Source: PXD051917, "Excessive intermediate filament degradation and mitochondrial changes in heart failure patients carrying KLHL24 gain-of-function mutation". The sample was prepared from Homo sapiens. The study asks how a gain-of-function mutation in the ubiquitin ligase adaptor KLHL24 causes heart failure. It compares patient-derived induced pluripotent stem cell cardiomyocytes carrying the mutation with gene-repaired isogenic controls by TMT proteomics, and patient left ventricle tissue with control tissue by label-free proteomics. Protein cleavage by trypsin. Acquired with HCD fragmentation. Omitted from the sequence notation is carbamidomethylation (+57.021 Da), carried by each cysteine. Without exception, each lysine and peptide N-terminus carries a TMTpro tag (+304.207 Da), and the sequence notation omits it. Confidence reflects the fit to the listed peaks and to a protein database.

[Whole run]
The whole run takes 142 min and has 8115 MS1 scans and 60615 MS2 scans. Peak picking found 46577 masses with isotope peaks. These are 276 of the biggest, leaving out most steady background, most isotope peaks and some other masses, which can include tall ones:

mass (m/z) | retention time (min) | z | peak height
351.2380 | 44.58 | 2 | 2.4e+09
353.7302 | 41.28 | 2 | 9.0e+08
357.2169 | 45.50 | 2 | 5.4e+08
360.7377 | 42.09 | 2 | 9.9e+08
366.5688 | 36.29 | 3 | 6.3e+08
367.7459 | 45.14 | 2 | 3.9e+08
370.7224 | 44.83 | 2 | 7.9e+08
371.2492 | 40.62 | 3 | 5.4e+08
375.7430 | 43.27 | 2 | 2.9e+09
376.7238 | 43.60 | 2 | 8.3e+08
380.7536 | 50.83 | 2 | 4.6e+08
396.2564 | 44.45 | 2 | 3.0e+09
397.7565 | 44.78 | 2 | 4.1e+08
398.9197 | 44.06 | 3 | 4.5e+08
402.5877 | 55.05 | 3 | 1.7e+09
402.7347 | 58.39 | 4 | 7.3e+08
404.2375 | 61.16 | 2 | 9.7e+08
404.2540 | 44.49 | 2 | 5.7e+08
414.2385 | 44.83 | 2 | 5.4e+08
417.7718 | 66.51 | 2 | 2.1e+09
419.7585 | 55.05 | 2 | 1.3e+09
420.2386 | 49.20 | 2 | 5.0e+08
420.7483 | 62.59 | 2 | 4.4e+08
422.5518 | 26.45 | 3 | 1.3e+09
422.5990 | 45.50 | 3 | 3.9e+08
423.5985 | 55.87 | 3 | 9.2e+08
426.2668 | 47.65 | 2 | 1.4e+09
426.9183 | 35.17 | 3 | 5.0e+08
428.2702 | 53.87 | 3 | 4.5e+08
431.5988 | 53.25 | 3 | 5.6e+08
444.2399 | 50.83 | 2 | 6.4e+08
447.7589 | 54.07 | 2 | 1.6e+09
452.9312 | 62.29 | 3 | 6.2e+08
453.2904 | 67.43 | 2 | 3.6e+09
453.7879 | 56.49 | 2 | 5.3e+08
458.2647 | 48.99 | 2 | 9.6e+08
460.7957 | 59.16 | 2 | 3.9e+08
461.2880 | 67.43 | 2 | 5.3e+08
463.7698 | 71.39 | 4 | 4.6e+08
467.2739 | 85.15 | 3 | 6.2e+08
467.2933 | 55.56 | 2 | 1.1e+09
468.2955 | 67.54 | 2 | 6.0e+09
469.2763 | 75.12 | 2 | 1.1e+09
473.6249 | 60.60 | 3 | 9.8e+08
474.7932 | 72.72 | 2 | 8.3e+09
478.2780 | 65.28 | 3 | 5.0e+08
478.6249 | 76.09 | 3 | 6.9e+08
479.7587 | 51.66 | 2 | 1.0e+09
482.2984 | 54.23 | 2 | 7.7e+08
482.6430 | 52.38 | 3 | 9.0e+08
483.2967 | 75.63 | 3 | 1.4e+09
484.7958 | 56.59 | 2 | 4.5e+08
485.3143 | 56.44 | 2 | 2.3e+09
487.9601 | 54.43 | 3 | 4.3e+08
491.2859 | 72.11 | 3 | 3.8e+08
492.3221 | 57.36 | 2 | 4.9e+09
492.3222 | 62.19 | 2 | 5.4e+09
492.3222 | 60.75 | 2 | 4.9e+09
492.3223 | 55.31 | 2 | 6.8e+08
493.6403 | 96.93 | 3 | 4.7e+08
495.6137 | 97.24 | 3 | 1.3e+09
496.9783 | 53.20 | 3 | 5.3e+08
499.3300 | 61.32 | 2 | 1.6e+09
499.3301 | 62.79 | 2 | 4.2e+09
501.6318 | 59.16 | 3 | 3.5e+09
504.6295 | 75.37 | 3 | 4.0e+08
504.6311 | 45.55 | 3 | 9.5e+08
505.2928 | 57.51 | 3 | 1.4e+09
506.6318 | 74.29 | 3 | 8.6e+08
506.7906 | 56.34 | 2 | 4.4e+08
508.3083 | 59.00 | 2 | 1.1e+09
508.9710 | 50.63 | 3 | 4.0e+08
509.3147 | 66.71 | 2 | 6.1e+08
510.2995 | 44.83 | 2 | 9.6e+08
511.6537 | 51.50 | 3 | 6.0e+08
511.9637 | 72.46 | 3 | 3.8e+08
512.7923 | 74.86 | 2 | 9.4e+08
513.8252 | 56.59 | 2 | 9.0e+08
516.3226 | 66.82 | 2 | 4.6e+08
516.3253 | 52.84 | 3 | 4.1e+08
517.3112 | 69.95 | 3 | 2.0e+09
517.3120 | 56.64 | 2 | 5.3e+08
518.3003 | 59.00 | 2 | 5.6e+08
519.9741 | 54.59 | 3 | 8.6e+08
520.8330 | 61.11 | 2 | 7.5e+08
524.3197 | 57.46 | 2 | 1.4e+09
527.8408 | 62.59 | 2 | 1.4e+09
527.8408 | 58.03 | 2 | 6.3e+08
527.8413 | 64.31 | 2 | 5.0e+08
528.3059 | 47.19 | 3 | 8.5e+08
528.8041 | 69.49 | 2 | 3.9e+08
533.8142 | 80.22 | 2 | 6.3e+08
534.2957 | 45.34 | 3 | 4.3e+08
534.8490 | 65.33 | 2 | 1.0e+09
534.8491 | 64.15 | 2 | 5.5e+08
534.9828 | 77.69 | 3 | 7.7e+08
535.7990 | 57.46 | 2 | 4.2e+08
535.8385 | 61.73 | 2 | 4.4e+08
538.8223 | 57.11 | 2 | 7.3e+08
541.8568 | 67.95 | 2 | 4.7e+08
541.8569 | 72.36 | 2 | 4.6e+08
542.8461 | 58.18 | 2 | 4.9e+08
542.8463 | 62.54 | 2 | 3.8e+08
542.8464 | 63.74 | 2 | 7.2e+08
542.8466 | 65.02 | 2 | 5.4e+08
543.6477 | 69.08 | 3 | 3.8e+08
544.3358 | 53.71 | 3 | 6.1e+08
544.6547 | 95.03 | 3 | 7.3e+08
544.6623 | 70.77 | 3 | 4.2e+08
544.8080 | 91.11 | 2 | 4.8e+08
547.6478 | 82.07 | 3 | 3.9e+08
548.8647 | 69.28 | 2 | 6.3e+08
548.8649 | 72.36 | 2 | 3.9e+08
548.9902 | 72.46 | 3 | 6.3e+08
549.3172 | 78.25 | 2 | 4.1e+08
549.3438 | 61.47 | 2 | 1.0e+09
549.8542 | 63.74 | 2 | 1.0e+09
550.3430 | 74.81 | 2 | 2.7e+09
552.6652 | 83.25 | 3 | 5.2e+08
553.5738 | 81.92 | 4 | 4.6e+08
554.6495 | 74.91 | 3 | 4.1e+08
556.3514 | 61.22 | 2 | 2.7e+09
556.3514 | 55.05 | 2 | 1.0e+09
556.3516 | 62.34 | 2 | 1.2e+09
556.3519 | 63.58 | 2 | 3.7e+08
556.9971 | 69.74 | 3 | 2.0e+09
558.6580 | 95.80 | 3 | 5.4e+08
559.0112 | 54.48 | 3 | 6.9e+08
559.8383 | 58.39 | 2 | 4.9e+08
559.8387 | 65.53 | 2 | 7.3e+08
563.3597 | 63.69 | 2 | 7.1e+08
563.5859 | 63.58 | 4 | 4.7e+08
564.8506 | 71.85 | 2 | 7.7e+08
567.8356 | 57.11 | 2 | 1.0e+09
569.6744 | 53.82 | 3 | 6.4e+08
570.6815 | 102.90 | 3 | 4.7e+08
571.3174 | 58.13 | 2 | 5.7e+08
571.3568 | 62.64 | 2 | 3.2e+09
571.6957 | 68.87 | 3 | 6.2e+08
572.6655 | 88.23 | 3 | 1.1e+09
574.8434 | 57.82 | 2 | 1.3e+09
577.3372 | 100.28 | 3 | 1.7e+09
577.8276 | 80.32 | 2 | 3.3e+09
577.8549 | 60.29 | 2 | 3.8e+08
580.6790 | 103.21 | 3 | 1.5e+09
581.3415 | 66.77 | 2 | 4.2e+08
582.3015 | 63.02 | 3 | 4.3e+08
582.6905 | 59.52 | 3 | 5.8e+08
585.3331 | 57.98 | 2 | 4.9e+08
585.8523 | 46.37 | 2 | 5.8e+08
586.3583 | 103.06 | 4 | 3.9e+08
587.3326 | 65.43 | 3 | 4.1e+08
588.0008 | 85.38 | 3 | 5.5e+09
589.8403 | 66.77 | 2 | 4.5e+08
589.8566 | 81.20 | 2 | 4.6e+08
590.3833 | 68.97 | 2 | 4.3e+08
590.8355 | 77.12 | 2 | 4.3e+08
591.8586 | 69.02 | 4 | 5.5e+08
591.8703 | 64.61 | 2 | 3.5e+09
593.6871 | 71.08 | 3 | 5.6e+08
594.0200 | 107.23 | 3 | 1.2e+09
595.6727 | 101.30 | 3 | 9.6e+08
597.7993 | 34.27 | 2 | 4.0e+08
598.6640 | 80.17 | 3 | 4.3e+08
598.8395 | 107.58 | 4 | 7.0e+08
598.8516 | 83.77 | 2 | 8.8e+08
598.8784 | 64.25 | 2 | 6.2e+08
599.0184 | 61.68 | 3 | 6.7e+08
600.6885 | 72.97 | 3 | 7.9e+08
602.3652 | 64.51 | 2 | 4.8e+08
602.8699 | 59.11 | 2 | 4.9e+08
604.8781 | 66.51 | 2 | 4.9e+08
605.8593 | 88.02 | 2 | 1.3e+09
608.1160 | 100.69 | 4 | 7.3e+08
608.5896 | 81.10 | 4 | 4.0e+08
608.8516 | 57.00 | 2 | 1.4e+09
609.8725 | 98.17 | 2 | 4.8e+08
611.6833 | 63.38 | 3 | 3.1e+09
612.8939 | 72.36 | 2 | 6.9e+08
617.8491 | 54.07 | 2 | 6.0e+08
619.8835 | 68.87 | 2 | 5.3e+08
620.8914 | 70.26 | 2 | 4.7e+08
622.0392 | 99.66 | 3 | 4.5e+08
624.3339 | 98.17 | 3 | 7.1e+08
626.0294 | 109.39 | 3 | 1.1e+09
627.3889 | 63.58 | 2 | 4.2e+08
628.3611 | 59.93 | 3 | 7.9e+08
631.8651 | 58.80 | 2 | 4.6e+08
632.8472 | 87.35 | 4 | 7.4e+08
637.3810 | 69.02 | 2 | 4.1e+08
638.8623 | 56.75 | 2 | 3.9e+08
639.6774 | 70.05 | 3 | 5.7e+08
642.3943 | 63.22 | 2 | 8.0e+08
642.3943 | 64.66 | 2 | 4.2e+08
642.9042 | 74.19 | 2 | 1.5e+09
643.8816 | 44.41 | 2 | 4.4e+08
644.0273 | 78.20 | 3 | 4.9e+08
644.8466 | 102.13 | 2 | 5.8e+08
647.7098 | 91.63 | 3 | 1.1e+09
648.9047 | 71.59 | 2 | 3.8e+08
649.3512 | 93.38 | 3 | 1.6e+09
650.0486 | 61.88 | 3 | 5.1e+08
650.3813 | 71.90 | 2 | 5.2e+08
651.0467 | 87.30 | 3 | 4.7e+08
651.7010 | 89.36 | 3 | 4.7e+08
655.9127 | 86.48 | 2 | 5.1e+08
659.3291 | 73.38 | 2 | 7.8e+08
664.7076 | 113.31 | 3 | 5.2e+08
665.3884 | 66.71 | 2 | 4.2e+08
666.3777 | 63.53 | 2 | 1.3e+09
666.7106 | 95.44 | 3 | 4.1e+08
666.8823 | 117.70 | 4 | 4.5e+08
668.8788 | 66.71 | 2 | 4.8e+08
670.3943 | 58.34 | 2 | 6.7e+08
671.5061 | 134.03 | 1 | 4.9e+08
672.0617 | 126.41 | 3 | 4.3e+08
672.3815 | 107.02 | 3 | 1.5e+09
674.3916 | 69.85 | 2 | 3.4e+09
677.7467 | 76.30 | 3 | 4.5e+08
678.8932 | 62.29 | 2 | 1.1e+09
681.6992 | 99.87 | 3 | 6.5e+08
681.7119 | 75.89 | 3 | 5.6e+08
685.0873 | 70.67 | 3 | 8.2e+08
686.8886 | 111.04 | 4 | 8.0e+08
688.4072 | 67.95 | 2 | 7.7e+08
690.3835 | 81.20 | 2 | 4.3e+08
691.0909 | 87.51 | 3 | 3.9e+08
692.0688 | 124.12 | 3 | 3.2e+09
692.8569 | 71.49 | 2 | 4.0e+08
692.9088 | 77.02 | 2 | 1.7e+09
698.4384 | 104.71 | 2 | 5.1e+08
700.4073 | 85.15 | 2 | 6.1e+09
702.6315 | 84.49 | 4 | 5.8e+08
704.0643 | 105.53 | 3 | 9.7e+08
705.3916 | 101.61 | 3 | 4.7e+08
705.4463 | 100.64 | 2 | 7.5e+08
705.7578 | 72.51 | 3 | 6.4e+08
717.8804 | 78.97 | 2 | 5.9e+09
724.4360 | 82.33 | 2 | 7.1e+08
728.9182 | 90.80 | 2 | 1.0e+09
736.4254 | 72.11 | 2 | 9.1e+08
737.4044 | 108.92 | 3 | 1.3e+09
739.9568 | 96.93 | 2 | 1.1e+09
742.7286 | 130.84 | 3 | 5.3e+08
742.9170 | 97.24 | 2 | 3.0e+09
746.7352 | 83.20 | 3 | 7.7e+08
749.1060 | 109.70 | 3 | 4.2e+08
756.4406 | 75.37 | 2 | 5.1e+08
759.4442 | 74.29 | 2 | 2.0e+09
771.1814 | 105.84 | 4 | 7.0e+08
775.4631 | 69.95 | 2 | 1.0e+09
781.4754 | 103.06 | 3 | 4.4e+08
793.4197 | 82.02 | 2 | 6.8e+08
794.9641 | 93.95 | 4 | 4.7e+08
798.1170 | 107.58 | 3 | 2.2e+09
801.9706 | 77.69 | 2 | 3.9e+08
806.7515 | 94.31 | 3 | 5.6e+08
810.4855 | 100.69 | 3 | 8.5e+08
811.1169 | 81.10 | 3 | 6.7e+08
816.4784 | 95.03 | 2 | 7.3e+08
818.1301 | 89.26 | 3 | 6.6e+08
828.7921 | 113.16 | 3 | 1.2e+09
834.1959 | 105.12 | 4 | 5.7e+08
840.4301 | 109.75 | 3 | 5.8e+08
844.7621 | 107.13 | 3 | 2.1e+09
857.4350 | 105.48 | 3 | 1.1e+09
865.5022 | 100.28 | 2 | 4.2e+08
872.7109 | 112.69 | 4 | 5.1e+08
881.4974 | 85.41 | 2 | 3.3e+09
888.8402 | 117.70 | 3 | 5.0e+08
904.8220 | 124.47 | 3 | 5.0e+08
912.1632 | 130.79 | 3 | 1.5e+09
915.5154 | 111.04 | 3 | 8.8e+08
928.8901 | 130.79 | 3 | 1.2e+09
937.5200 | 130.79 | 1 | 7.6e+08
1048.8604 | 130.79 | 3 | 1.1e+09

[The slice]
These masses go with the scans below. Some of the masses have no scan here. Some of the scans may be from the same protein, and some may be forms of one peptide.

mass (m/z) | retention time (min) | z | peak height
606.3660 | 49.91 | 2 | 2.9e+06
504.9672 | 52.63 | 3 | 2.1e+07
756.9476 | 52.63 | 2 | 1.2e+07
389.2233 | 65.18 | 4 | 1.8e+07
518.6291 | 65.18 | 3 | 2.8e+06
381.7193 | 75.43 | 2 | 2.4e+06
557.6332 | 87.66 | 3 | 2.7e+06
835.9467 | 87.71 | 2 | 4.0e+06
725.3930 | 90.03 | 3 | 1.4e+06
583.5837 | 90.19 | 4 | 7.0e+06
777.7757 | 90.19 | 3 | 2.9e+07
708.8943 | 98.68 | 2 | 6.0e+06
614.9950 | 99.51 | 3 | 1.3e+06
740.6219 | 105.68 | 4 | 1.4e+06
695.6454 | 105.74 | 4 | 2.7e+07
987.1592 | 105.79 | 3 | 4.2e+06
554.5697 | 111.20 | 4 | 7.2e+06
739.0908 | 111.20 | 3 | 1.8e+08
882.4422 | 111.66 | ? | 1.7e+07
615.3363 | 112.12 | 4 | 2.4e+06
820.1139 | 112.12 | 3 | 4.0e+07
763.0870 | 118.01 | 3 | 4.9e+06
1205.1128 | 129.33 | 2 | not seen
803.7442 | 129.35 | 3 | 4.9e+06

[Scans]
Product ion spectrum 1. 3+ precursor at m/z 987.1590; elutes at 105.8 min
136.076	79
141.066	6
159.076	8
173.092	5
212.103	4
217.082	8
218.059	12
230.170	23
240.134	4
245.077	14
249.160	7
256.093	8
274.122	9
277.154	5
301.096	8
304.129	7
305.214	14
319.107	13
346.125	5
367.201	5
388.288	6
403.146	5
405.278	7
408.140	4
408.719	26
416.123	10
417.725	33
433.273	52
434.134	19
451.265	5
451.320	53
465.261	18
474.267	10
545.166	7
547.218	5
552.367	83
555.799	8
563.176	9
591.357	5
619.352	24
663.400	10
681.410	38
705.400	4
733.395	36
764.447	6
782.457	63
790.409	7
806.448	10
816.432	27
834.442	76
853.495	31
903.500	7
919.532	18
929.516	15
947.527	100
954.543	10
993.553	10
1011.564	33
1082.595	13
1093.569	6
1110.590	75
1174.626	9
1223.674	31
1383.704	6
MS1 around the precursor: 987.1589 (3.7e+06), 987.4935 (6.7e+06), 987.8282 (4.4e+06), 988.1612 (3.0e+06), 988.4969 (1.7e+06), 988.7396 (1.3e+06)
Peptide: QWNTLYLCGTDEYGTATETK
How sure: confident
Peaks accounted for:
451.32 y1
552.37 y2
681.41 y3
782.46 y4
853.50 y5
954.54 y6
1011.56 y7
1174.63 y8
433.27 b1
619.35 b2
733.40 b3
834.44 b4
947.53 b5
1110.59 b6
1223.67 b7
1383.70 b8
663.40 y3-H2O
764.45 y4-H2O
993.55 y7-H2O
816.43 b4-H2O
929.52 b5-H2O
1093.57 b6-NH3
405.28 a1
591.36 a2
705.40 a3
806.45 a4
919.53 a5
1082.60 a6
141.07 GT-H2O internal
159.08 GT internal
173.09 TA internal
217.08 TD internal
218.06 CG internal
245.08 DE internal
249.16 LY-CO internal
274.12 LC internal
277.15 LY internal
301.10 CGT-H2O internal
319.11 CGT internal
346.13 TDE internal
403.15 GTDE internal
408.14 DEY internal
434.13 CGTD internal
136.08 Imm-Y
305.21 tag ion

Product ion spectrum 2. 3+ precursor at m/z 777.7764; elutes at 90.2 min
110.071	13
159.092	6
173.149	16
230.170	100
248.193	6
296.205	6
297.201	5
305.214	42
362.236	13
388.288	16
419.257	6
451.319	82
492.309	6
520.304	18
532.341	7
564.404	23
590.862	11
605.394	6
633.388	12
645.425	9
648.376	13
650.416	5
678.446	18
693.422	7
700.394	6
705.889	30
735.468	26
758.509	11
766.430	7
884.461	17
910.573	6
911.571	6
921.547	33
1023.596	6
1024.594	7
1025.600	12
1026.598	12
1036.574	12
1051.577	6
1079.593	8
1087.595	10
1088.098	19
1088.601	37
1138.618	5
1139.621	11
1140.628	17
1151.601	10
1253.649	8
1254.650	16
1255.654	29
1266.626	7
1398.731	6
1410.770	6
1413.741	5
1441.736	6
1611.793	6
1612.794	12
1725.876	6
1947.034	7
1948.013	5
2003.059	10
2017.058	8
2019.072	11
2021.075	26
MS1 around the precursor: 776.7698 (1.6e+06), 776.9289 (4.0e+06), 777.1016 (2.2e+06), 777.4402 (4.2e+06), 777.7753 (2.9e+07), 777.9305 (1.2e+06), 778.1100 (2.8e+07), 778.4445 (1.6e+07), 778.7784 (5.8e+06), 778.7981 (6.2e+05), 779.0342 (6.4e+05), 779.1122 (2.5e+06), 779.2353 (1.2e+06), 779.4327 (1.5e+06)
Peptide: GGTLKDDDWGNIK
How sure: confident
Peaks accounted for:
451.32 y1
564.40 y2
678.45 y3
735.47 y4
921.55 y5
1036.57 y6
1151.60 y7
1266.63 y8
362.24 b1
419.26 b2
520.30 b3
633.39 b4
590.86 b6++
648.38 b7++
1410.77 b8
705.89 b8++
884.46 b11++
492.31 a3
605.39 a4
159.09 Imm-W
305.21 tag ion

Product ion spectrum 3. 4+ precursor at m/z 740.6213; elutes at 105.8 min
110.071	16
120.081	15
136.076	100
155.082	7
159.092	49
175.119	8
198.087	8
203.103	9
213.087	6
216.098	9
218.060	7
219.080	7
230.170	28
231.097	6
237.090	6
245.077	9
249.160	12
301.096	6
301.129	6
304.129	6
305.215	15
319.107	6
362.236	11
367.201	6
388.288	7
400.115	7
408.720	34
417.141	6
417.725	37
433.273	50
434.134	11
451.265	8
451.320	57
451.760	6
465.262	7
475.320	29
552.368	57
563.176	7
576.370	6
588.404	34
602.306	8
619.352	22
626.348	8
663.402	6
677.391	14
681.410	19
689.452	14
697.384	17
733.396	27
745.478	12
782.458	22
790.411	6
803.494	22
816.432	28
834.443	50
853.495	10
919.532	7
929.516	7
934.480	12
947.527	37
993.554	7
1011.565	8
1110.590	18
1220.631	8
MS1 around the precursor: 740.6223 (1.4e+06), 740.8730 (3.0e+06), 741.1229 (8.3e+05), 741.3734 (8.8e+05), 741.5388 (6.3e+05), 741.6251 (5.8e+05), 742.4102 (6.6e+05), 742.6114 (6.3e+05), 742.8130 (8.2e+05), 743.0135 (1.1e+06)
The same neutral mass as scan 1, at another charge and at about the same time. Recurring here: that scan's b5, b6, y1, y2, y3, y4, y5 and y7.
Peptide: QWNTLYLCGTDEYGTATETK
How sure: confident
Peaks accounted for:
451.32 y1
552.37 y2
681.41 y3
782.46 y4
853.50 y5
1011.57 y7
433.27 b1
619.35 b2
733.40 b3
834.44 b4
947.53 b5
1110.59 b6
663.40 y3-H2O
993.55 y7-H2O
816.43 b4-H2O
929.52 b5-H2O
919.53 a5
198.09 NT-H2O internal
203.10 TE-CO internal
213.09 TE-H2O internal
216.10 NT internal
218.06 CG internal
231.10 TE internal
245.08 DE internal
301.10 CGT-H2O internal
301.13 WN internal
319.11 CGT internal
434.13 CGTD internal
136.08 Imm-Y
159.09 Imm-W
305.22 tag ion

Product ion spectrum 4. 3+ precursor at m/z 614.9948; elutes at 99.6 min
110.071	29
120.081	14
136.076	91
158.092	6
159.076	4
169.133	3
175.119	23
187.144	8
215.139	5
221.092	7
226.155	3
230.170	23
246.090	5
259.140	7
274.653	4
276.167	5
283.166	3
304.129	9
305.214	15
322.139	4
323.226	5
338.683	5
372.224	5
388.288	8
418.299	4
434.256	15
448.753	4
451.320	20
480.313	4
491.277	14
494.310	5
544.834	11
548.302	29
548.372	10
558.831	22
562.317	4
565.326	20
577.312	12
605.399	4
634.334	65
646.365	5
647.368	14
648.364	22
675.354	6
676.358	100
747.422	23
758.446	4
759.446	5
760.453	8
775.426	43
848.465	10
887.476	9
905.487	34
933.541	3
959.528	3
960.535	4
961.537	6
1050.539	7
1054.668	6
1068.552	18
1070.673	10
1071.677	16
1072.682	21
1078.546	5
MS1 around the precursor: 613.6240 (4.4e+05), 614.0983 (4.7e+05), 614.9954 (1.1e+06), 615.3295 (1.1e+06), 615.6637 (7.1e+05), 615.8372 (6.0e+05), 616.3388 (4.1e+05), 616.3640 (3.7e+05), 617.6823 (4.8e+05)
Peptide: EGGQVYGTLGGMLTR
How sure: confident
Peaks accounted for:
175.12 y1
276.17 y2
577.31 y5
634.33 y6
747.42 y7
848.47 y8
905.49 y9
1068.55 y10
434.26 b1
491.28 b2
548.30 b3
676.36 b4
775.43 b5
158.09 y1-NH3
259.14 y2-NH3
372.22 y3-NH3
887.48 y9-H2O
1050.54 y10-H2O
1078.55 b8-H2O
648.36 a4
159.08 GT internal
187.14 TL-CO internal
215.14 TL internal
221.09 YG internal
246.09 GGM internal
304.13 YGT-H2O internal
322.14 YGT internal
136.08 Imm-Y
305.21 tag ion

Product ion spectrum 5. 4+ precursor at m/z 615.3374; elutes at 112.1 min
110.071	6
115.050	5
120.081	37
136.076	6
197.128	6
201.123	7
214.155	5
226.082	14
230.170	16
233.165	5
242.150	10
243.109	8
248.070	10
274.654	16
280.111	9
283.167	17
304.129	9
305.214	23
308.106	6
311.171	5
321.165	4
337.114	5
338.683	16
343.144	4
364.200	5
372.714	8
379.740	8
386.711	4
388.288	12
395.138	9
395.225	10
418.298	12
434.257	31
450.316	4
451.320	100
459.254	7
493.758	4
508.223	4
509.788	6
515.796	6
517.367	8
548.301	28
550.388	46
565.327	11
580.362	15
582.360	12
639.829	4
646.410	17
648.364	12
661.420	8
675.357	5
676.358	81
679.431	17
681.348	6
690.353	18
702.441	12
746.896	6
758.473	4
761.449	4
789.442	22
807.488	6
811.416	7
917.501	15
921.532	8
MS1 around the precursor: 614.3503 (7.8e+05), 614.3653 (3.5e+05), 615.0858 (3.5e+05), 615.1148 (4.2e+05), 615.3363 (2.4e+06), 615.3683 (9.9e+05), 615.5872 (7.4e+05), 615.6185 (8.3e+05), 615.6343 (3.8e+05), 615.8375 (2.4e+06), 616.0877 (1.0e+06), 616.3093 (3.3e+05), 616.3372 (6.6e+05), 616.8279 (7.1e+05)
Peptide: ENQLQLSCFINQEVK
How sure: confident
Peaks accounted for:
451.32 y1
550.39 y2
679.43 y3
807.49 y4
921.53 y5
434.26 b1
548.30 b2
676.36 b3
789.44 b4
917.50 b5
661.42 y3-H2O
648.36 a3
761.45 a4
201.12 LS internal
214.16 QL-CO internal
242.15 QL internal
243.11 NQ internal
248.07 SC internal
280.11 CF-CO internal
308.11 CF internal
395.14 SCF internal
508.22 LSCF internal
120.08 Imm-F
305.21 tag ion

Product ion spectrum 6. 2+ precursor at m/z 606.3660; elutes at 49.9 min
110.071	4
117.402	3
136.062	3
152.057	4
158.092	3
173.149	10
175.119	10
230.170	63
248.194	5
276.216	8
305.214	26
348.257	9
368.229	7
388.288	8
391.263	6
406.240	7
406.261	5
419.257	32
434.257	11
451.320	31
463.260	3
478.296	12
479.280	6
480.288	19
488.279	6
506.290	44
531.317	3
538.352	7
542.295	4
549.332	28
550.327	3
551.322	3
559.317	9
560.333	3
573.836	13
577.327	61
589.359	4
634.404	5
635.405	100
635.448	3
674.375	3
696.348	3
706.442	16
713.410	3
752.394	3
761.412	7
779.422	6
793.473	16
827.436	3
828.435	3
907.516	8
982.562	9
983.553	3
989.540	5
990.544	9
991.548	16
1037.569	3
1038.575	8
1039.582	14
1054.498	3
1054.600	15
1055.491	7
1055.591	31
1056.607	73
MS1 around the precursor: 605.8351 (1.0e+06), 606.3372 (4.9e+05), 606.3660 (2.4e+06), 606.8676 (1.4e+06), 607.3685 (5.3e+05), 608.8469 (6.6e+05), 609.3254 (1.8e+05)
Peptide: none found

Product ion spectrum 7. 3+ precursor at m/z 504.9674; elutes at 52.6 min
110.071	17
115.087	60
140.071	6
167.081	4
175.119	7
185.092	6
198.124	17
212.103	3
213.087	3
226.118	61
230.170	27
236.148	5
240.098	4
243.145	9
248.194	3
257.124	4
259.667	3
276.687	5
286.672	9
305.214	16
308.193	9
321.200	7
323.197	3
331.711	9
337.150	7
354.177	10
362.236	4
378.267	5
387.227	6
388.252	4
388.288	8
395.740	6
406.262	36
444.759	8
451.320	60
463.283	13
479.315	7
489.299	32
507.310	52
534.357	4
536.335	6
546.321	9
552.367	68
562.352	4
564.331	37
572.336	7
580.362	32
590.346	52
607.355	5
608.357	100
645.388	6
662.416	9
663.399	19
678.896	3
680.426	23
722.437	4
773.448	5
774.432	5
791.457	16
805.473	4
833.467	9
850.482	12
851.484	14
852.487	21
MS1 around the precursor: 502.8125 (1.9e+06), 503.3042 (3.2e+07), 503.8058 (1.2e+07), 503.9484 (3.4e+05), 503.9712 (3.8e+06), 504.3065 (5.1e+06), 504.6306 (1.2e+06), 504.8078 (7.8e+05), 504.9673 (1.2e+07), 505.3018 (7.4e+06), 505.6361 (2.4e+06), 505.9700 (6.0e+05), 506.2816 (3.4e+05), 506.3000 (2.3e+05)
Peptide: TTTPQQTK
How sure: confident
Peaks accounted for:
451.32 y1
552.37 y2
276.69 y2++
680.43 y3
406.26 b1
507.31 b2
608.36 b3
833.47 b5
534.36 y2-H2O
662.42 y3-H2O
663.40 y3-NH3
331.71 y3-H2O++
791.46 y4-NH3
395.74 y4-H2O++
444.76 y5-NH3++
489.30 b2-H2O
590.35 b3-H2O
378.27 a1
479.32 a2
580.36 a3
805.47 a5
198.12 PQ-CO internal
226.12 PQ internal
257.12 QQ internal
354.18 PQQ internal
305.21 tag ion

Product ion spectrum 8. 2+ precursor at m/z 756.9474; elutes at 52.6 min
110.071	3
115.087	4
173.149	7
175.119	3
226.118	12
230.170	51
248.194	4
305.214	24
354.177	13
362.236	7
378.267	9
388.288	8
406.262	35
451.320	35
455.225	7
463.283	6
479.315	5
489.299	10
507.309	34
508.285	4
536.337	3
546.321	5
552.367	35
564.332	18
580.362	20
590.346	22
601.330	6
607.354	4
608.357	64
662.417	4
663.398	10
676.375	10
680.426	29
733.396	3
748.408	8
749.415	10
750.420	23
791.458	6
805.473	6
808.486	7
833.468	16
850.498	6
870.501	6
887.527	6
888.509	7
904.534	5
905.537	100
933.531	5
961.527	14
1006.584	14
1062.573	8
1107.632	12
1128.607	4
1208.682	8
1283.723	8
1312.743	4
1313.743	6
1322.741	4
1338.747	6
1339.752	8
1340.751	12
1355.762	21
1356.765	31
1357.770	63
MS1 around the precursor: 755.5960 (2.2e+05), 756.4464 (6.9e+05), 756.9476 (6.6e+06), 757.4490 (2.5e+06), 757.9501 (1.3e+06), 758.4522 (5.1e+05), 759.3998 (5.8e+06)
The same neutral mass as scan 7, in a different charge state and at about the same time. Shared peaks include scan 7's b1, b2, b3, b5, y1, y2 and y3.
Peptide: TTTPQQTK
How sure: confident
Peaks accounted for:
451.32 y1
552.37 y2
680.43 y3
808.49 y4
905.54 y5
1006.58 y6
1107.63 y7
406.26 b1
507.31 b2
608.36 b3
833.47 b5
961.53 b6
1062.57 b7
662.42 y3-H2O
663.40 y3-NH3
791.46 y4-NH3
887.53 y5-H2O
888.51 y5-NH3
489.30 b2-H2O
590.35 b3-H2O
378.27 a1
479.32 a2
580.36 a3
805.47 a5
933.53 a6
226.12 PQ internal
354.18 PQQ internal
455.23 TPQQ internal
305.21 tag ion

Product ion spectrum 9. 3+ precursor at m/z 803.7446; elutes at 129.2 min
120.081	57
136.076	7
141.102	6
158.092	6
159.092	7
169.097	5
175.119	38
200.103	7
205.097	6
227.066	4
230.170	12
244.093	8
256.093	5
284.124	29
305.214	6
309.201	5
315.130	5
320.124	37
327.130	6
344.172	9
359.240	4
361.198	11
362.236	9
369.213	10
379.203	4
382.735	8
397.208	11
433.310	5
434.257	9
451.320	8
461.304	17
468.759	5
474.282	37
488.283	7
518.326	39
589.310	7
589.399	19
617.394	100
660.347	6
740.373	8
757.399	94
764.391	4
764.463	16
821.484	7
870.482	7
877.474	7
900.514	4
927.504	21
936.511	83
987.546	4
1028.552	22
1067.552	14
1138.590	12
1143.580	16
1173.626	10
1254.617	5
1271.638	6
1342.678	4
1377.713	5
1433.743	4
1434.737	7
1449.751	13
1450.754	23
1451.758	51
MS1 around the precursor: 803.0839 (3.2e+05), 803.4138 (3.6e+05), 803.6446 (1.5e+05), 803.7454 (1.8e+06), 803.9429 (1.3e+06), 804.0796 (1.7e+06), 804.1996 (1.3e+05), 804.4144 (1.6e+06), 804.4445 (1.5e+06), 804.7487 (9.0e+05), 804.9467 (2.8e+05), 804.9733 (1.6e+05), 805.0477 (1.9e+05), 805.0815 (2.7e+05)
Peptide: GVGVFGDMAQDTGIPADIWR
How sure: confident
Peaks accounted for:
175.12 y1
361.20 y2
474.28 y3
589.31 y4
660.35 y5
757.40 y6
379.20 y6++
870.48 y7
927.50 y8
1028.55 y9
1143.58 y10
1271.64 y11
1342.68 y12
362.24 b1
461.30 b2
518.33 b3
617.39 b4
764.46 b5
821.48 b6
936.51 b7
1067.55 b8
1138.59 b9
158.09 y1-NH3
344.17 y2-NH3
740.37 y6-NH3
1254.62 y11-NH3
433.31 a2
589.40 a4
141.10 PA-CO internal
169.10 PA internal
200.10 AQ internal
205.10 FG internal
244.09 QD internal
284.12 PAD internal
315.13 AQD internal
320.12 FGD internal
369.21 TGIP internal
397.21 IPAD internal
120.08 Imm-F
159.09 Imm-W
305.21 tag ion

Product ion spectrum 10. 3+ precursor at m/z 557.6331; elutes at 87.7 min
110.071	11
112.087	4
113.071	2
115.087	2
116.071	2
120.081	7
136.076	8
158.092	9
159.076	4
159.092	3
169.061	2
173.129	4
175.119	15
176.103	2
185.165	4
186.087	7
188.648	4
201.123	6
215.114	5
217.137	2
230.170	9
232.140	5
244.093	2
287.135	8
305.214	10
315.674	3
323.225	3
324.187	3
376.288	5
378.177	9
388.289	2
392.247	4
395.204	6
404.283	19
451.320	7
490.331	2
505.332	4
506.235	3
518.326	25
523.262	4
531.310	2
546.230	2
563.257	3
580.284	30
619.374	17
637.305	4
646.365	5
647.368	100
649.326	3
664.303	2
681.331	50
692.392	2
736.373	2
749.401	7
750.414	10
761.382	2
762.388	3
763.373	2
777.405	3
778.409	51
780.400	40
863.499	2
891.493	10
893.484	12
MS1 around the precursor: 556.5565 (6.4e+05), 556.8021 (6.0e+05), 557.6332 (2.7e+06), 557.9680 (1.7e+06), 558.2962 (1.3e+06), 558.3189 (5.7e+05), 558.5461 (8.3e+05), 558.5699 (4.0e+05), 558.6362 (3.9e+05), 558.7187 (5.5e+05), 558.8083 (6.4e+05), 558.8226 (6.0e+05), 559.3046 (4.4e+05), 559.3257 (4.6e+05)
Peptide: VNEMIVTGQYGR
How sure: confident
Peaks accounted for:
175.12 y1
232.14 y2
395.20 y3
523.26 y4
580.28 y5
681.33 y6
780.40 y7
893.48 y8
404.28 b1
518.33 b2
647.37 b3
778.41 b4
891.49 b5
158.09 y1-NH3
215.11 y2-NH3
378.18 y3-NH3
506.24 y4-NH3
563.26 y5-NH3
664.30 y6-NH3
762.39 y7-H2O
763.37 y7-NH3
761.38 b4-NH3
376.29 a1
490.33 a2
619.37 a3
750.41 a4
863.50 a5
159.08 TG internal
173.13 VT-CO internal
186.09 GQ internal
201.12 VT internal
244.09 NE internal
287.14 TGQ internal
112.09 Imm-R-NH3
136.08 Imm-Y
305.21 tag ion

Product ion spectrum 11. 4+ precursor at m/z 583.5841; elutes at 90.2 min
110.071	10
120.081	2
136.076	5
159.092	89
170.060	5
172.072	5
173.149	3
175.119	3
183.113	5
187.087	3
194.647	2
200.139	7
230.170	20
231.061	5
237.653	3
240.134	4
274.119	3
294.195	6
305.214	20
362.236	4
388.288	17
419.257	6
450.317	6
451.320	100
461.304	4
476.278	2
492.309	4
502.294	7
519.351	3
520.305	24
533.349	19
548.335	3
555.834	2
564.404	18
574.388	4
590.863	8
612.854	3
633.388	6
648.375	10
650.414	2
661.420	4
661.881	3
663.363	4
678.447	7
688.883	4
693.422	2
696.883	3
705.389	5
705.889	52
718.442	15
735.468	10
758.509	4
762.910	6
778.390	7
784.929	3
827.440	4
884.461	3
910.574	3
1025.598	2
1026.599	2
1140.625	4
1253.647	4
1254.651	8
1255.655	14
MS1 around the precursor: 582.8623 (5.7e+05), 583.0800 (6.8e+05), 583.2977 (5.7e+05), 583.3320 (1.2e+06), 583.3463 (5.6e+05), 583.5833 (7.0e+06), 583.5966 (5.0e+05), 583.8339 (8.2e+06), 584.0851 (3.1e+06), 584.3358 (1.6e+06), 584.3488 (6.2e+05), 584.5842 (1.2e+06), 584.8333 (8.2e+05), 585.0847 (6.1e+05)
Same neutral mass as scan 2, in a different charge state and at about the same time. Shared peaks include that scan's b6++, b7++, b8++, b11++, y1, y2, y3 and y4.
Peptide: GGTLKDDDWGNIK
How sure: confident
Peaks accounted for:
451.32 y1
564.40 y2
678.45 y3
735.47 y4
362.24 b1
419.26 b2
520.31 b3
633.39 b4
533.35 b5++
590.86 b6++
648.38 b7++
705.89 b8++
827.44 b10++
884.46 b11++
661.42 y3-NH3
718.44 y4-NH3
502.29 b3-H2O
696.88 b8-H2O++
492.31 a3
172.07 GN internal
231.06 DD internal
548.34 KD internal
663.36 KDD internal
778.39 KDDD internal
159.09 Imm-W
305.21 tag ion

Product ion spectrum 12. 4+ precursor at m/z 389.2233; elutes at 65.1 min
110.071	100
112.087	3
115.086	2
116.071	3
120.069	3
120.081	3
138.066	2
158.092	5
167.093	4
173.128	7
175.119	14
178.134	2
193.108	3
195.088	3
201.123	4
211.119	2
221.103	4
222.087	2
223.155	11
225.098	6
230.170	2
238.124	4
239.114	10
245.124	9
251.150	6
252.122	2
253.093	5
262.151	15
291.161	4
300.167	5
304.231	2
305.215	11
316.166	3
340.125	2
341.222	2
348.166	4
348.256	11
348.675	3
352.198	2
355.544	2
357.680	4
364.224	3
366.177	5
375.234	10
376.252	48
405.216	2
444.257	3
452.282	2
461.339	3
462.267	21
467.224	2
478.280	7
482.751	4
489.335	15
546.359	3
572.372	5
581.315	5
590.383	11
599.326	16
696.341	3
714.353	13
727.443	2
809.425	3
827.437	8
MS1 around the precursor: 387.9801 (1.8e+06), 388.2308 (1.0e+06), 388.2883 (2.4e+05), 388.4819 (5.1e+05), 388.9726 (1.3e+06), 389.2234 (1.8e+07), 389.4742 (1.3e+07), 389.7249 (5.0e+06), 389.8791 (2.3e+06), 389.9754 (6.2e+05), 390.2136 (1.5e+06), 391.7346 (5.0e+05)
Peptide: ALTHIDHSLSR
How sure: confident
Peaks accounted for:
175.12 y1
262.15 y2
375.23 y3
462.27 y4
599.33 y5
300.17 y5++
714.35 y6
357.68 y6++
827.44 y7
482.75 y8++
376.25 b1
489.34 b2
590.38 b3
727.44 b4
364.22 b4++
478.28 b6++
158.09 y1-NH3
245.12 y2-NH3
444.26 y4-H2O
581.32 y5-H2O
291.16 y5-H2O++
696.34 y6-H2O
348.68 y6-H2O++
809.43 y7-H2O
405.22 y7-H2O++
572.37 b3-H2O
348.26 a1
461.34 a2
173.13 SL-CO internal
201.12 SL internal
211.12 TH-CO internal
221.10 TH-H2O internal
223.16 HI-CO internal
225.10 HS internal
239.11 TH internal
251.15 HI internal
253.09 DH internal
340.13 DHS internal
352.20 LTH internal
366.18 HID internal
467.22 THID internal
110.07 Imm-H
112.09 Imm-R-NH3
305.22 tag ion

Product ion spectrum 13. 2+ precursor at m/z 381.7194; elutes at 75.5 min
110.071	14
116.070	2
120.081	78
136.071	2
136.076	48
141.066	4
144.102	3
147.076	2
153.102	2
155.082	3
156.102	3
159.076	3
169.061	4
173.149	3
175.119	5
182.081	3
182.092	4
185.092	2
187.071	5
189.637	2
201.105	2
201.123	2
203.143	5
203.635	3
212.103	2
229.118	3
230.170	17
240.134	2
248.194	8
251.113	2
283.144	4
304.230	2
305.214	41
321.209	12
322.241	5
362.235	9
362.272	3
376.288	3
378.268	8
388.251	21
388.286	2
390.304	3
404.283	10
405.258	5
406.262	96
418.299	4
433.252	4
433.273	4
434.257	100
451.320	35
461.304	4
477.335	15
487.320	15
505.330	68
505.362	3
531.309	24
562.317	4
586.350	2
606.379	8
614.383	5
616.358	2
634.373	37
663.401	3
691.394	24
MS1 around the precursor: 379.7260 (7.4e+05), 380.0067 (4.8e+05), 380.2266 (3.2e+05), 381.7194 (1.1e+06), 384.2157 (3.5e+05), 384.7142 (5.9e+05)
Peptide: unassigned

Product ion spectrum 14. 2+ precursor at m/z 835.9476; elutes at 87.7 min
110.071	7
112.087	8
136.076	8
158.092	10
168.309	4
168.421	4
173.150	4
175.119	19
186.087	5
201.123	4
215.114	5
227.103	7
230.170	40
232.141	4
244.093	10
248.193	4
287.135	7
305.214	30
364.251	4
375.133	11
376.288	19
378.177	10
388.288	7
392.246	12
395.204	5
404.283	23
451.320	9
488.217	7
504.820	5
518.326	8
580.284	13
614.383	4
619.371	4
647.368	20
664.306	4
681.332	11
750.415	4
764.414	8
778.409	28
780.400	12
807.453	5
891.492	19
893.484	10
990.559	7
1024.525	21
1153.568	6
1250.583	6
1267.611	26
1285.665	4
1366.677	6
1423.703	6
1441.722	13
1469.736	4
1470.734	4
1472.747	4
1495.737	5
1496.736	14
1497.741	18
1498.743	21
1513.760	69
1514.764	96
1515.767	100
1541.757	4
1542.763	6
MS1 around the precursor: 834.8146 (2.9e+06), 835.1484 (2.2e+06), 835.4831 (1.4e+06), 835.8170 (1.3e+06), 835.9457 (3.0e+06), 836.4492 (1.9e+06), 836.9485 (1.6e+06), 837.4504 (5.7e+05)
The same neutral mass as scan 10, at another charge and at about the same time. Recurring here: that scan's b5, y1, y2, y3, y5, y6, y7 and y8.
Peptide: VNEMIVTGQYGR
How sure: confident
Peaks accounted for:
175.12 y1
232.14 y2
395.20 y3
580.28 y5
681.33 y6
780.40 y7
893.48 y8
1024.53 y9
1153.57 y10
1267.61 y11
404.28 b1
518.33 b2
647.37 b3
778.41 b4
891.49 b5
990.56 b6
158.09 y1-NH3
215.11 y2-NH3
378.18 y3-NH3
664.31 y6-NH3
1250.58 y11-NH3
376.29 a1
619.37 a3
750.42 a4
287.14 TGQ internal
375.13 NEM internal
488.22 NEMI internal
112.09 Imm-R-NH3
136.08 Imm-Y
305.21 tag ion

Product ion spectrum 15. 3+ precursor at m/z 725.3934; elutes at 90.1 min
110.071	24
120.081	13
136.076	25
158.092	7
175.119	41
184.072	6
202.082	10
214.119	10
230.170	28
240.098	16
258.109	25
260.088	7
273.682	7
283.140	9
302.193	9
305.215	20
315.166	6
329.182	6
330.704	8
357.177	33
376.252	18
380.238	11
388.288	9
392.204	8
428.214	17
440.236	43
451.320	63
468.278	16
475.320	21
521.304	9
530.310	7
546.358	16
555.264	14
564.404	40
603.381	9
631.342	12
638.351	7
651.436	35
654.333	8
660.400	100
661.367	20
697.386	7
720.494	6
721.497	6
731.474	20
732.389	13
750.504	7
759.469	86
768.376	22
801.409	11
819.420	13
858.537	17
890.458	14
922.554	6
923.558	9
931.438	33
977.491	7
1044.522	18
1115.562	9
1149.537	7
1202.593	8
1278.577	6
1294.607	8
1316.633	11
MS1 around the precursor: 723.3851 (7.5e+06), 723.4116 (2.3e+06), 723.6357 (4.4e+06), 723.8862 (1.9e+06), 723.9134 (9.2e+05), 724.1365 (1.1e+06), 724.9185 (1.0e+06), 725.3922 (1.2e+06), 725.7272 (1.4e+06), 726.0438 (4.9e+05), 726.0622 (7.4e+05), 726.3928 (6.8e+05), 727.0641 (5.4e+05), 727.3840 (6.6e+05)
Peptide: AVAGGVVNSALYNVDAGHR
How sure: confident
Peaks accounted for:
175.12 y1
440.24 y4
555.26 y5
654.33 y6
768.38 y7
931.44 y8
1044.52 y9
1115.56 y10
1202.59 y11
1316.63 y12
376.25 b1
475.32 b2
546.36 b3
603.38 b4
660.40 b5
759.47 b6
858.54 b7
158.09 y1-NH3
731.47 a6
184.07 NS-H2O internal
202.08 NS internal
214.12 VN internal
110.07 Imm-H
136.08 Imm-Y
305.22 tag ion

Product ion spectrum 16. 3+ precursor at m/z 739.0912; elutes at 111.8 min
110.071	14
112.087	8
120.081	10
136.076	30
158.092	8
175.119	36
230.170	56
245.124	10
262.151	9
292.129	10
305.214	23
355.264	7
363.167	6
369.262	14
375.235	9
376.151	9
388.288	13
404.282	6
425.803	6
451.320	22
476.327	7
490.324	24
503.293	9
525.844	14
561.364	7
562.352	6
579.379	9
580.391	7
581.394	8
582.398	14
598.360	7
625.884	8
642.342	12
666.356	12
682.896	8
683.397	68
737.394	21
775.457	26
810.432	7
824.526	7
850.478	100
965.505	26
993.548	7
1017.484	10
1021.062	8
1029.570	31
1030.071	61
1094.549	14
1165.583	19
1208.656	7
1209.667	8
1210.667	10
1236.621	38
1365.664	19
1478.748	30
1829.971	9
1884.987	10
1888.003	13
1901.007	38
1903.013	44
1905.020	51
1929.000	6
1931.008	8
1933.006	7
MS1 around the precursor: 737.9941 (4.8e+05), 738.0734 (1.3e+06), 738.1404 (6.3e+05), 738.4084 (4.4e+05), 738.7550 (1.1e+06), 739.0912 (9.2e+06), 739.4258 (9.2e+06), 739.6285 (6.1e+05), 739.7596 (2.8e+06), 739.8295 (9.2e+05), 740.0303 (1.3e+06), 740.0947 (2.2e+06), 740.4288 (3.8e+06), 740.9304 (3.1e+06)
Peptide: KLEAAEDIAYQLSR
How sure: confident
Peaks accounted for:
175.12 y1
262.15 y2
375.24 y3
503.29 y4
666.36 y5
737.39 y6
850.48 y7
965.51 y8
1094.55 y9
1165.58 y10
1236.62 y11
1365.66 y12
1478.75 y13
369.26 b1++
425.80 b2++
490.32 b3++
525.84 b4++
561.36 b5++
625.88 b6++
683.40 b7++
775.46 b9++
158.09 y1-NH3
245.12 y2-NH3
292.13 YQ internal
363.17 AYQ internal
112.09 Imm-R-NH3
136.08 Imm-Y
305.21 tag ion

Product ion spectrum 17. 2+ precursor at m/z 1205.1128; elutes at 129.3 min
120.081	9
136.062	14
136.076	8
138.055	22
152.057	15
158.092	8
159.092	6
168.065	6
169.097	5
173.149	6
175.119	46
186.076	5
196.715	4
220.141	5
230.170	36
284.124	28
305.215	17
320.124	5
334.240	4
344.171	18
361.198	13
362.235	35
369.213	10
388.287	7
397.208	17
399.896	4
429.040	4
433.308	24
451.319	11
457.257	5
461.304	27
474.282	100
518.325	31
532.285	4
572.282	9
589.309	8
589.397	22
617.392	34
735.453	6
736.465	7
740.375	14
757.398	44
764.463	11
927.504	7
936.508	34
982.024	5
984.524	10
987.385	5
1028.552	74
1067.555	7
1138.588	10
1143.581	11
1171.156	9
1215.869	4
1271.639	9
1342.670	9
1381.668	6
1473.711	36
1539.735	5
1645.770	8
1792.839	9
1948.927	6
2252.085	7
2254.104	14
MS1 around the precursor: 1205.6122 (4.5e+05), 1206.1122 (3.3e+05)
Same neutral mass as scan 9, in a different charge state and at about the same time. Recurring here: scan 9's y3, y4, y6, y8, y9, y10, y11 and y12.
Peptide: GVGVFGDMAQDTGIPADIWR
How sure: confident
Peaks accounted for:
175.12 y1
361.20 y2
474.28 y3
589.31 y4
757.40 y6
927.50 y8
1028.55 y9
1143.58 y10
1271.64 y11
1342.67 y12
1473.71 y13
1645.77 y15
1792.84 y16
1948.93 y18
362.24 b1
461.30 b2
518.33 b3
617.39 b4
764.46 b5
936.51 b7
1067.56 b8
1138.59 b9
1381.67 b11
1539.74 b13
158.09 y1-NH3
344.17 y2-NH3
457.26 y3-NH3
740.38 y6-NH3
334.24 a1
433.31 a2
589.40 a4
736.47 a5
169.10 PA internal
284.12 PAD internal
320.12 FGD internal
369.21 TGIP internal
397.21 IPAD internal
120.08 Imm-F
159.09 Imm-W
305.22 tag ion

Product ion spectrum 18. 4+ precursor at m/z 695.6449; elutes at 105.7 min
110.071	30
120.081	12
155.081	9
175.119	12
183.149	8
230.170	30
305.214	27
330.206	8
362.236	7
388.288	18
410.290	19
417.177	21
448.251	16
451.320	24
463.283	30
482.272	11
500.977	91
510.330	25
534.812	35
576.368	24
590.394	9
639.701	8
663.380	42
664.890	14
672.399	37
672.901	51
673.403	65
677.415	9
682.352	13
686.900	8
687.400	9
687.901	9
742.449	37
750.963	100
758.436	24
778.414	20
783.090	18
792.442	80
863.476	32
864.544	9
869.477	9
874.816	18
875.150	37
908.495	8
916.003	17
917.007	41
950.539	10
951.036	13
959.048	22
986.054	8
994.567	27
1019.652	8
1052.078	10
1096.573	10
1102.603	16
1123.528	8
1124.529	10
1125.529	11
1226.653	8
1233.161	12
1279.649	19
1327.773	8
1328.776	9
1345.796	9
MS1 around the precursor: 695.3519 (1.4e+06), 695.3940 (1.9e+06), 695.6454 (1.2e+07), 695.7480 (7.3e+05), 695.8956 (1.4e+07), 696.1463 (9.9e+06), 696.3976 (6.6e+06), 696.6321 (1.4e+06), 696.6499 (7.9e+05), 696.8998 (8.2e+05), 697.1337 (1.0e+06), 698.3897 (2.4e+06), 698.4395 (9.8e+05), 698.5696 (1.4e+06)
Peptide: GTITDAPGFDPLRDAEVLRK
How sure: confident
Peaks accounted for:
451.32 y1
410.29 y4++
1019.65 y6
510.33 y6++
750.96 y10++
500.98 y10+++
959.05 y14++
639.70 y14+++
994.57 y15++
663.38 y15+++
1052.08 y16++
1102.60 y17++
362.24 b1
463.28 b2
576.37 b3
677.42 b4
792.44 b5
863.48 b6
1279.65 b10
590.39 y2-NH3
742.45 y10-NH3++
950.54 y14-NH3++
986.05 y15-NH3++
155.08 PG internal
417.18 PGFD internal
482.27 DPLR internal
682.35 PLRDAE internal
120.08 Imm-F
305.21 tag ion
951.04 y14-NH3++ iso1

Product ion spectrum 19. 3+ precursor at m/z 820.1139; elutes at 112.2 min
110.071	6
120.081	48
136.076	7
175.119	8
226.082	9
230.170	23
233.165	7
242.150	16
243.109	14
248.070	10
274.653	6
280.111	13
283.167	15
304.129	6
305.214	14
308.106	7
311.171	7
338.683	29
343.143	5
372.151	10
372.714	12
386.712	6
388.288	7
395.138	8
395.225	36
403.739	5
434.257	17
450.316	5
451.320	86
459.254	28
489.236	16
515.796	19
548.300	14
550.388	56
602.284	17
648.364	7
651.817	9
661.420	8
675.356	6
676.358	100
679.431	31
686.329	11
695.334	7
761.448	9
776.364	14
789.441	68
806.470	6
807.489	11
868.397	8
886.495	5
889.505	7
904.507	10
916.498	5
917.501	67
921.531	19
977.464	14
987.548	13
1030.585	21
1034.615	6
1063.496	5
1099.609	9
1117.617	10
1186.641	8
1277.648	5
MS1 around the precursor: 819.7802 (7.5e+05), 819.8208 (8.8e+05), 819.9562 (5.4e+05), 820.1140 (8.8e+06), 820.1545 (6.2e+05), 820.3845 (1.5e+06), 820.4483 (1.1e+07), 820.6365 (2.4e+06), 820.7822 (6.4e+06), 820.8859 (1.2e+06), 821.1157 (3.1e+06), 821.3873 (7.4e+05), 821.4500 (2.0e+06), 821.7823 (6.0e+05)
The same neutral mass as scan 5, at another charge and at about the same time. Shared peaks include that scan's b3, b4, b5, y1, y2, y3, y4 and y5.
Peptide: ENQLQLSCFINQEVK
How sure: confident
Peaks accounted for:
451.32 y1
550.39 y2
679.43 y3
807.49 y4
921.53 y5
1034.62 y6
434.26 b1
548.30 b2
676.36 b3
789.44 b4
917.50 b5
1030.59 b6
1117.62 b7
1277.65 b8
661.42 y3-H2O
904.51 y5-NH3
1099.61 b7-H2O
648.36 a3
761.45 a4
889.51 a5
242.15 QL internal
243.11 NQ internal
248.07 SC internal
280.11 CF-CO internal
308.11 CF internal
372.15 NQE internal
395.14 SCF internal
120.08 Imm-F
305.21 tag ion

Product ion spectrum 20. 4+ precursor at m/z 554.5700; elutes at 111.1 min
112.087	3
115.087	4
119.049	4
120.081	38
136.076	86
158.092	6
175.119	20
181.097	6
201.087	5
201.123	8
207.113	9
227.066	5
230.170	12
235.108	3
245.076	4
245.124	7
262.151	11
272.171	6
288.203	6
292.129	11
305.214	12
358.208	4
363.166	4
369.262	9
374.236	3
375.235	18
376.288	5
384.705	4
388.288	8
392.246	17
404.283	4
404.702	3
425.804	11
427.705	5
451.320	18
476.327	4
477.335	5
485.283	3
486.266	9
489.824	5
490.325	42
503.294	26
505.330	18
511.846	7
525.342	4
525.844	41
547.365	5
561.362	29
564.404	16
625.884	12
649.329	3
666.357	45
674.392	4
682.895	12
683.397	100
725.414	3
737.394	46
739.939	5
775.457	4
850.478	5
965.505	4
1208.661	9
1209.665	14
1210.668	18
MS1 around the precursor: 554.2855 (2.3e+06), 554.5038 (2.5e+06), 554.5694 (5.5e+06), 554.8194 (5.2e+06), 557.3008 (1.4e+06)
The same neutral mass as scan 16, at another charge. The peaks in common include that scan's y1, y2, y3, y4, y5, y6, y7 and y8.
Peptide: KLEAAEDIAYQLSR
How sure: confident
Peaks accounted for:
175.12 y1
262.15 y2
375.24 y3
503.29 y4
666.36 y5
737.39 y6
850.48 y7
965.51 y8
369.26 b1++
425.80 b2++
490.33 b3++
525.84 b4++
561.36 b5++
625.88 b6++
683.40 b7++
739.94 b8++
775.46 b9++
158.09 y1-NH3
245.12 y2-NH3
358.21 y3-NH3
485.28 y4-H2O
486.27 y4-NH3
649.33 y5-NH3
674.39 b7-H2O++
201.09 EA internal
201.12 LS internal
207.11 AY-CO internal
227.07 ED-H2O internal
235.11 AY internal
245.08 ED internal
292.13 YQ internal
363.17 AYQ internal
112.09 Imm-R-NH3
136.08 Imm-Y
305.21 tag ion

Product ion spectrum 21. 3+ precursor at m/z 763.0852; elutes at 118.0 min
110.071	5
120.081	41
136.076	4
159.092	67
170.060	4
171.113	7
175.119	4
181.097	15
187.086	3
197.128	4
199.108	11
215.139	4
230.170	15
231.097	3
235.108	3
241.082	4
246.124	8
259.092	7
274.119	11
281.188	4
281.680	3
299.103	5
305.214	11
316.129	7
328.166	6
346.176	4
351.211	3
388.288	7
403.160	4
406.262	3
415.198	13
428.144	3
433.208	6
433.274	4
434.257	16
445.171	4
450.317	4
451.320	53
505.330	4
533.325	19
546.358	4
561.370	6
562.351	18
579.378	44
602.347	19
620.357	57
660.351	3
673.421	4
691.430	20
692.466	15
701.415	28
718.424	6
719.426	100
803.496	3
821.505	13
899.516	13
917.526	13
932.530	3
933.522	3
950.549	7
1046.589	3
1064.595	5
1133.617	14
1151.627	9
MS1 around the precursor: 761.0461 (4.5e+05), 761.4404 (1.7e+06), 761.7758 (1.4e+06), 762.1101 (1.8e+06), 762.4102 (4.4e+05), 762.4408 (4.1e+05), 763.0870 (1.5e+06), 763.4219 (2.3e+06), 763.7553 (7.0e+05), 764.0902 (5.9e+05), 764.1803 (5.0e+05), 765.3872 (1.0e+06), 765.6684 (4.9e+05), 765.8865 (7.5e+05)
Peptide: EVSVPTFSWEEIQK
How sure: confident
Peaks accounted for:
451.32 y1
579.38 y2
692.47 y3
821.51 y4
950.55 y5
434.26 b1
533.33 b2
620.36 b3
719.43 b4
917.53 b6
1064.60 b7
1151.63 b8
561.37 y2-H2O
562.35 y2-NH3
281.68 y2-NH3++
803.50 y4-H2O
932.53 y5-H2O
933.52 y5-NH3
602.35 b3-H2O
701.42 b4-H2O
899.52 b6-H2O
1046.59 b7-H2O
1133.62 b8-H2O
406.26 a1
505.33 a2
691.43 a4
171.11 PT-CO internal
181.10 PT-H2O internal
197.13 VP internal
199.11 PT internal
231.10 EE-CO internal
235.11 FS internal
241.08 EE-H2O internal
246.12 SW-CO internal
259.09 EE internal
274.12 SW internal
316.13 WE internal
328.17 PTF-H2O internal
346.18 PTF internal
403.16 SWE internal
433.21 PTFS internal
445.17 WEE internal
120.08 Imm-F
159.09 Imm-W
305.21 tag ion

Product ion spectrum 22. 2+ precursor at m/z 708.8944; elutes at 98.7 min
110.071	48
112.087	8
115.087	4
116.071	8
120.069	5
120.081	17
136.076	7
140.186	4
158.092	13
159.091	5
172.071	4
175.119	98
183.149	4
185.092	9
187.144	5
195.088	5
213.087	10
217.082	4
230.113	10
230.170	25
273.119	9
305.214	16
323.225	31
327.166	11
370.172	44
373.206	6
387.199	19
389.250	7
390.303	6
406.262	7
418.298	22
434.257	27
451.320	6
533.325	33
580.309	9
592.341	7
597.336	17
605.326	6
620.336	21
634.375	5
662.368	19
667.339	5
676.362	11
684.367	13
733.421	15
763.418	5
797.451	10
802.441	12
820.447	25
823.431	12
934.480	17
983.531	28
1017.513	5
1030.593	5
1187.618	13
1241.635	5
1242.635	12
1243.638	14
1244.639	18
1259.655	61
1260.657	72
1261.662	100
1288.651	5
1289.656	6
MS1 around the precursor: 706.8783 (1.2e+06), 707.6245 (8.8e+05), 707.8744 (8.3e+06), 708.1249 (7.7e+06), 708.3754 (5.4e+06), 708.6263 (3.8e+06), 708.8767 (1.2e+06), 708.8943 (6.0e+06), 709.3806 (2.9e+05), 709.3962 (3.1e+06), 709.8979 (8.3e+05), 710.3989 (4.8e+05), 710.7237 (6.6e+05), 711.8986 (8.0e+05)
Peptide: EWLSPLPDR
How sure: confident
Peaks accounted for:
175.12 y1
387.20 y3
597.34 y5
684.37 y6
797.45 y7
983.53 y8
434.26 b1
620.34 b2
733.42 b3
820.45 b4
1030.59 b6
158.09 y1-NH3
273.12 y2-NH3
370.17 y3-NH3
580.31 y5-NH3
667.34 y6-NH3
802.44 b4-H2O
406.26 a1
592.34 a2
112.09 Imm-R-NH3
159.09 Imm-W
305.21 tag ion

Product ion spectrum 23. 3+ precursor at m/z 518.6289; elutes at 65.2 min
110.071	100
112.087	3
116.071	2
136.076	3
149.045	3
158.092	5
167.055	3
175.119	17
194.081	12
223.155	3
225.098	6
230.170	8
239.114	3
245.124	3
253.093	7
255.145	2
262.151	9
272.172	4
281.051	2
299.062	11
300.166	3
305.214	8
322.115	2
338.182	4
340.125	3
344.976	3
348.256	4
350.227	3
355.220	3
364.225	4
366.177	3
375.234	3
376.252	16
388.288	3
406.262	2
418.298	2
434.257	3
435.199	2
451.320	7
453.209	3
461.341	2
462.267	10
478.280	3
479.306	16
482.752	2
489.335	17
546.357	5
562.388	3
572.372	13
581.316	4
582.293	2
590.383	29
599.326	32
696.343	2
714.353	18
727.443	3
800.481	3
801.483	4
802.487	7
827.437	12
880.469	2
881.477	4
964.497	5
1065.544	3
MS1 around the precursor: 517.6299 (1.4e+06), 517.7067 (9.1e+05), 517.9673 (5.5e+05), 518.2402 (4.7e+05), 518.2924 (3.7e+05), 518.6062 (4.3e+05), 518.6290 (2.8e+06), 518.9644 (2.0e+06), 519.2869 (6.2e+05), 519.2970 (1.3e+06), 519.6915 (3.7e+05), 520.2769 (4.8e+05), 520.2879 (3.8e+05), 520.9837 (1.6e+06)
The same neutral mass as scan 12, at another charge and at about the same time. Recurring here: that scan's y2, y3, y4, y5, y5++, y6, y7 and y8++.
Peptide: ALTHIDHSLSR
How sure: confident
Peaks accounted for:
175.12 y1
262.15 y2
375.23 y3
462.27 y4
599.33 y5
300.17 y5++
714.35 y6
827.44 y7
964.50 y8
482.75 y8++
1065.54 y9
376.25 b1
489.34 b2
590.38 b3
727.44 b4
364.23 b4++
478.28 b6++
158.09 y1-NH3
245.12 y2-NH3
581.32 y5-H2O
582.29 y5-NH3
696.34 y6-H2O
572.37 b3-H2O
355.22 b4-H2O++
348.26 a1
461.34 a2
562.39 a3
225.10 HS internal
239.11 TH internal
253.09 DH internal
322.12 DHS-H2O internal
338.18 HSL internal
340.13 DHS internal
366.18 HID internal
453.21 IDHS internal
110.07 Imm-H
112.09 Imm-R-NH3
305.21 tag ion

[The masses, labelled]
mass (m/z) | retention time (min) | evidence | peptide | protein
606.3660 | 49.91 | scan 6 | unassigned | -
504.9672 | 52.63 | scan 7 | TTTPQQTK | MARS1
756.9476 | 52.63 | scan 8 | TTTPQQTK | MARS1
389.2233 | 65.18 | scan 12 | ALTHIDHSLSR | MARS1
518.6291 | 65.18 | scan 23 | ALTHIDHSLSR | MARS1
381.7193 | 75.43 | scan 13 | unassigned | -
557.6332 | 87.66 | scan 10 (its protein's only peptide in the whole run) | VNEMIVTGQYGR | MRPL21 (rests on one peptide)
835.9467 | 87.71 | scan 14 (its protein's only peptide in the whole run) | VNEMIVTGQYGR | MRPL21 (rests on one peptide)
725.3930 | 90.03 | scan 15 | AVAGGVVNSALYNVDAGHR | PHB1
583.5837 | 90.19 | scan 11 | GGTLKDDDWGNIK | USP14
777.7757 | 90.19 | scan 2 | GGTLKDDDWGNIK | USP14
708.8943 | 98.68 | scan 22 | EWLSPLPDR | IWS1
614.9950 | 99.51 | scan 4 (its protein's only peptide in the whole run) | EGGQVYGTLGGMLTR | PSMB9 (rests on one peptide)
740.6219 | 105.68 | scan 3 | QWNTLYLCGTDEYGTATETK | MARS1
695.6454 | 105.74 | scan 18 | GTITDAPGFDPLRDAEVLRK | ANXA11
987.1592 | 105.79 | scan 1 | QWNTLYLCGTDEYGTATETK | MARS1
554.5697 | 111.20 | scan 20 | KLEAAEDIAYQLSR | PHB1
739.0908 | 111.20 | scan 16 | KLEAAEDIAYQLSR | PHB1
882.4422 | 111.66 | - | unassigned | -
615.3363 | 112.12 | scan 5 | ENQLQLSCFINQEVK | USP14
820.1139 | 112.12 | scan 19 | ENQLQLSCFINQEVK | USP14
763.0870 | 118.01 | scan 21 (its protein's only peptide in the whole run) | EVSVPTFSWEEIQK | FADS2 (rests on one peptide)
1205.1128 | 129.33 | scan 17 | GVGVFGDMAQDTGIPADIWR | MARS1
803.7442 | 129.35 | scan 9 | GVGVFGDMAQDTGIPADIWR | MARS1

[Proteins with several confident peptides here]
- Scans 1, 3, 7, 8, 9, 12, 17 and 23: 4 peptides of Methionine--tRNA ligase, cytoplasmic (MARS1, P56192). These scans cover residues 120-130, 302-321, 357-364 and 599-618 of its 900 residues.
- Scans 2, 5, 11 and 19: 2 peptides of Ubiquitin carboxyl-terminal hydrolase 14 (USP14, P54578). These scans cover residues 50-62 and 270-284 of its 494 residues.
- Scans 15, 16 and 20: 2 peptides of Prohibitin 1 (PHB1, P35232). These scans cover residues 17-35 and 240-253 of its 272 residues.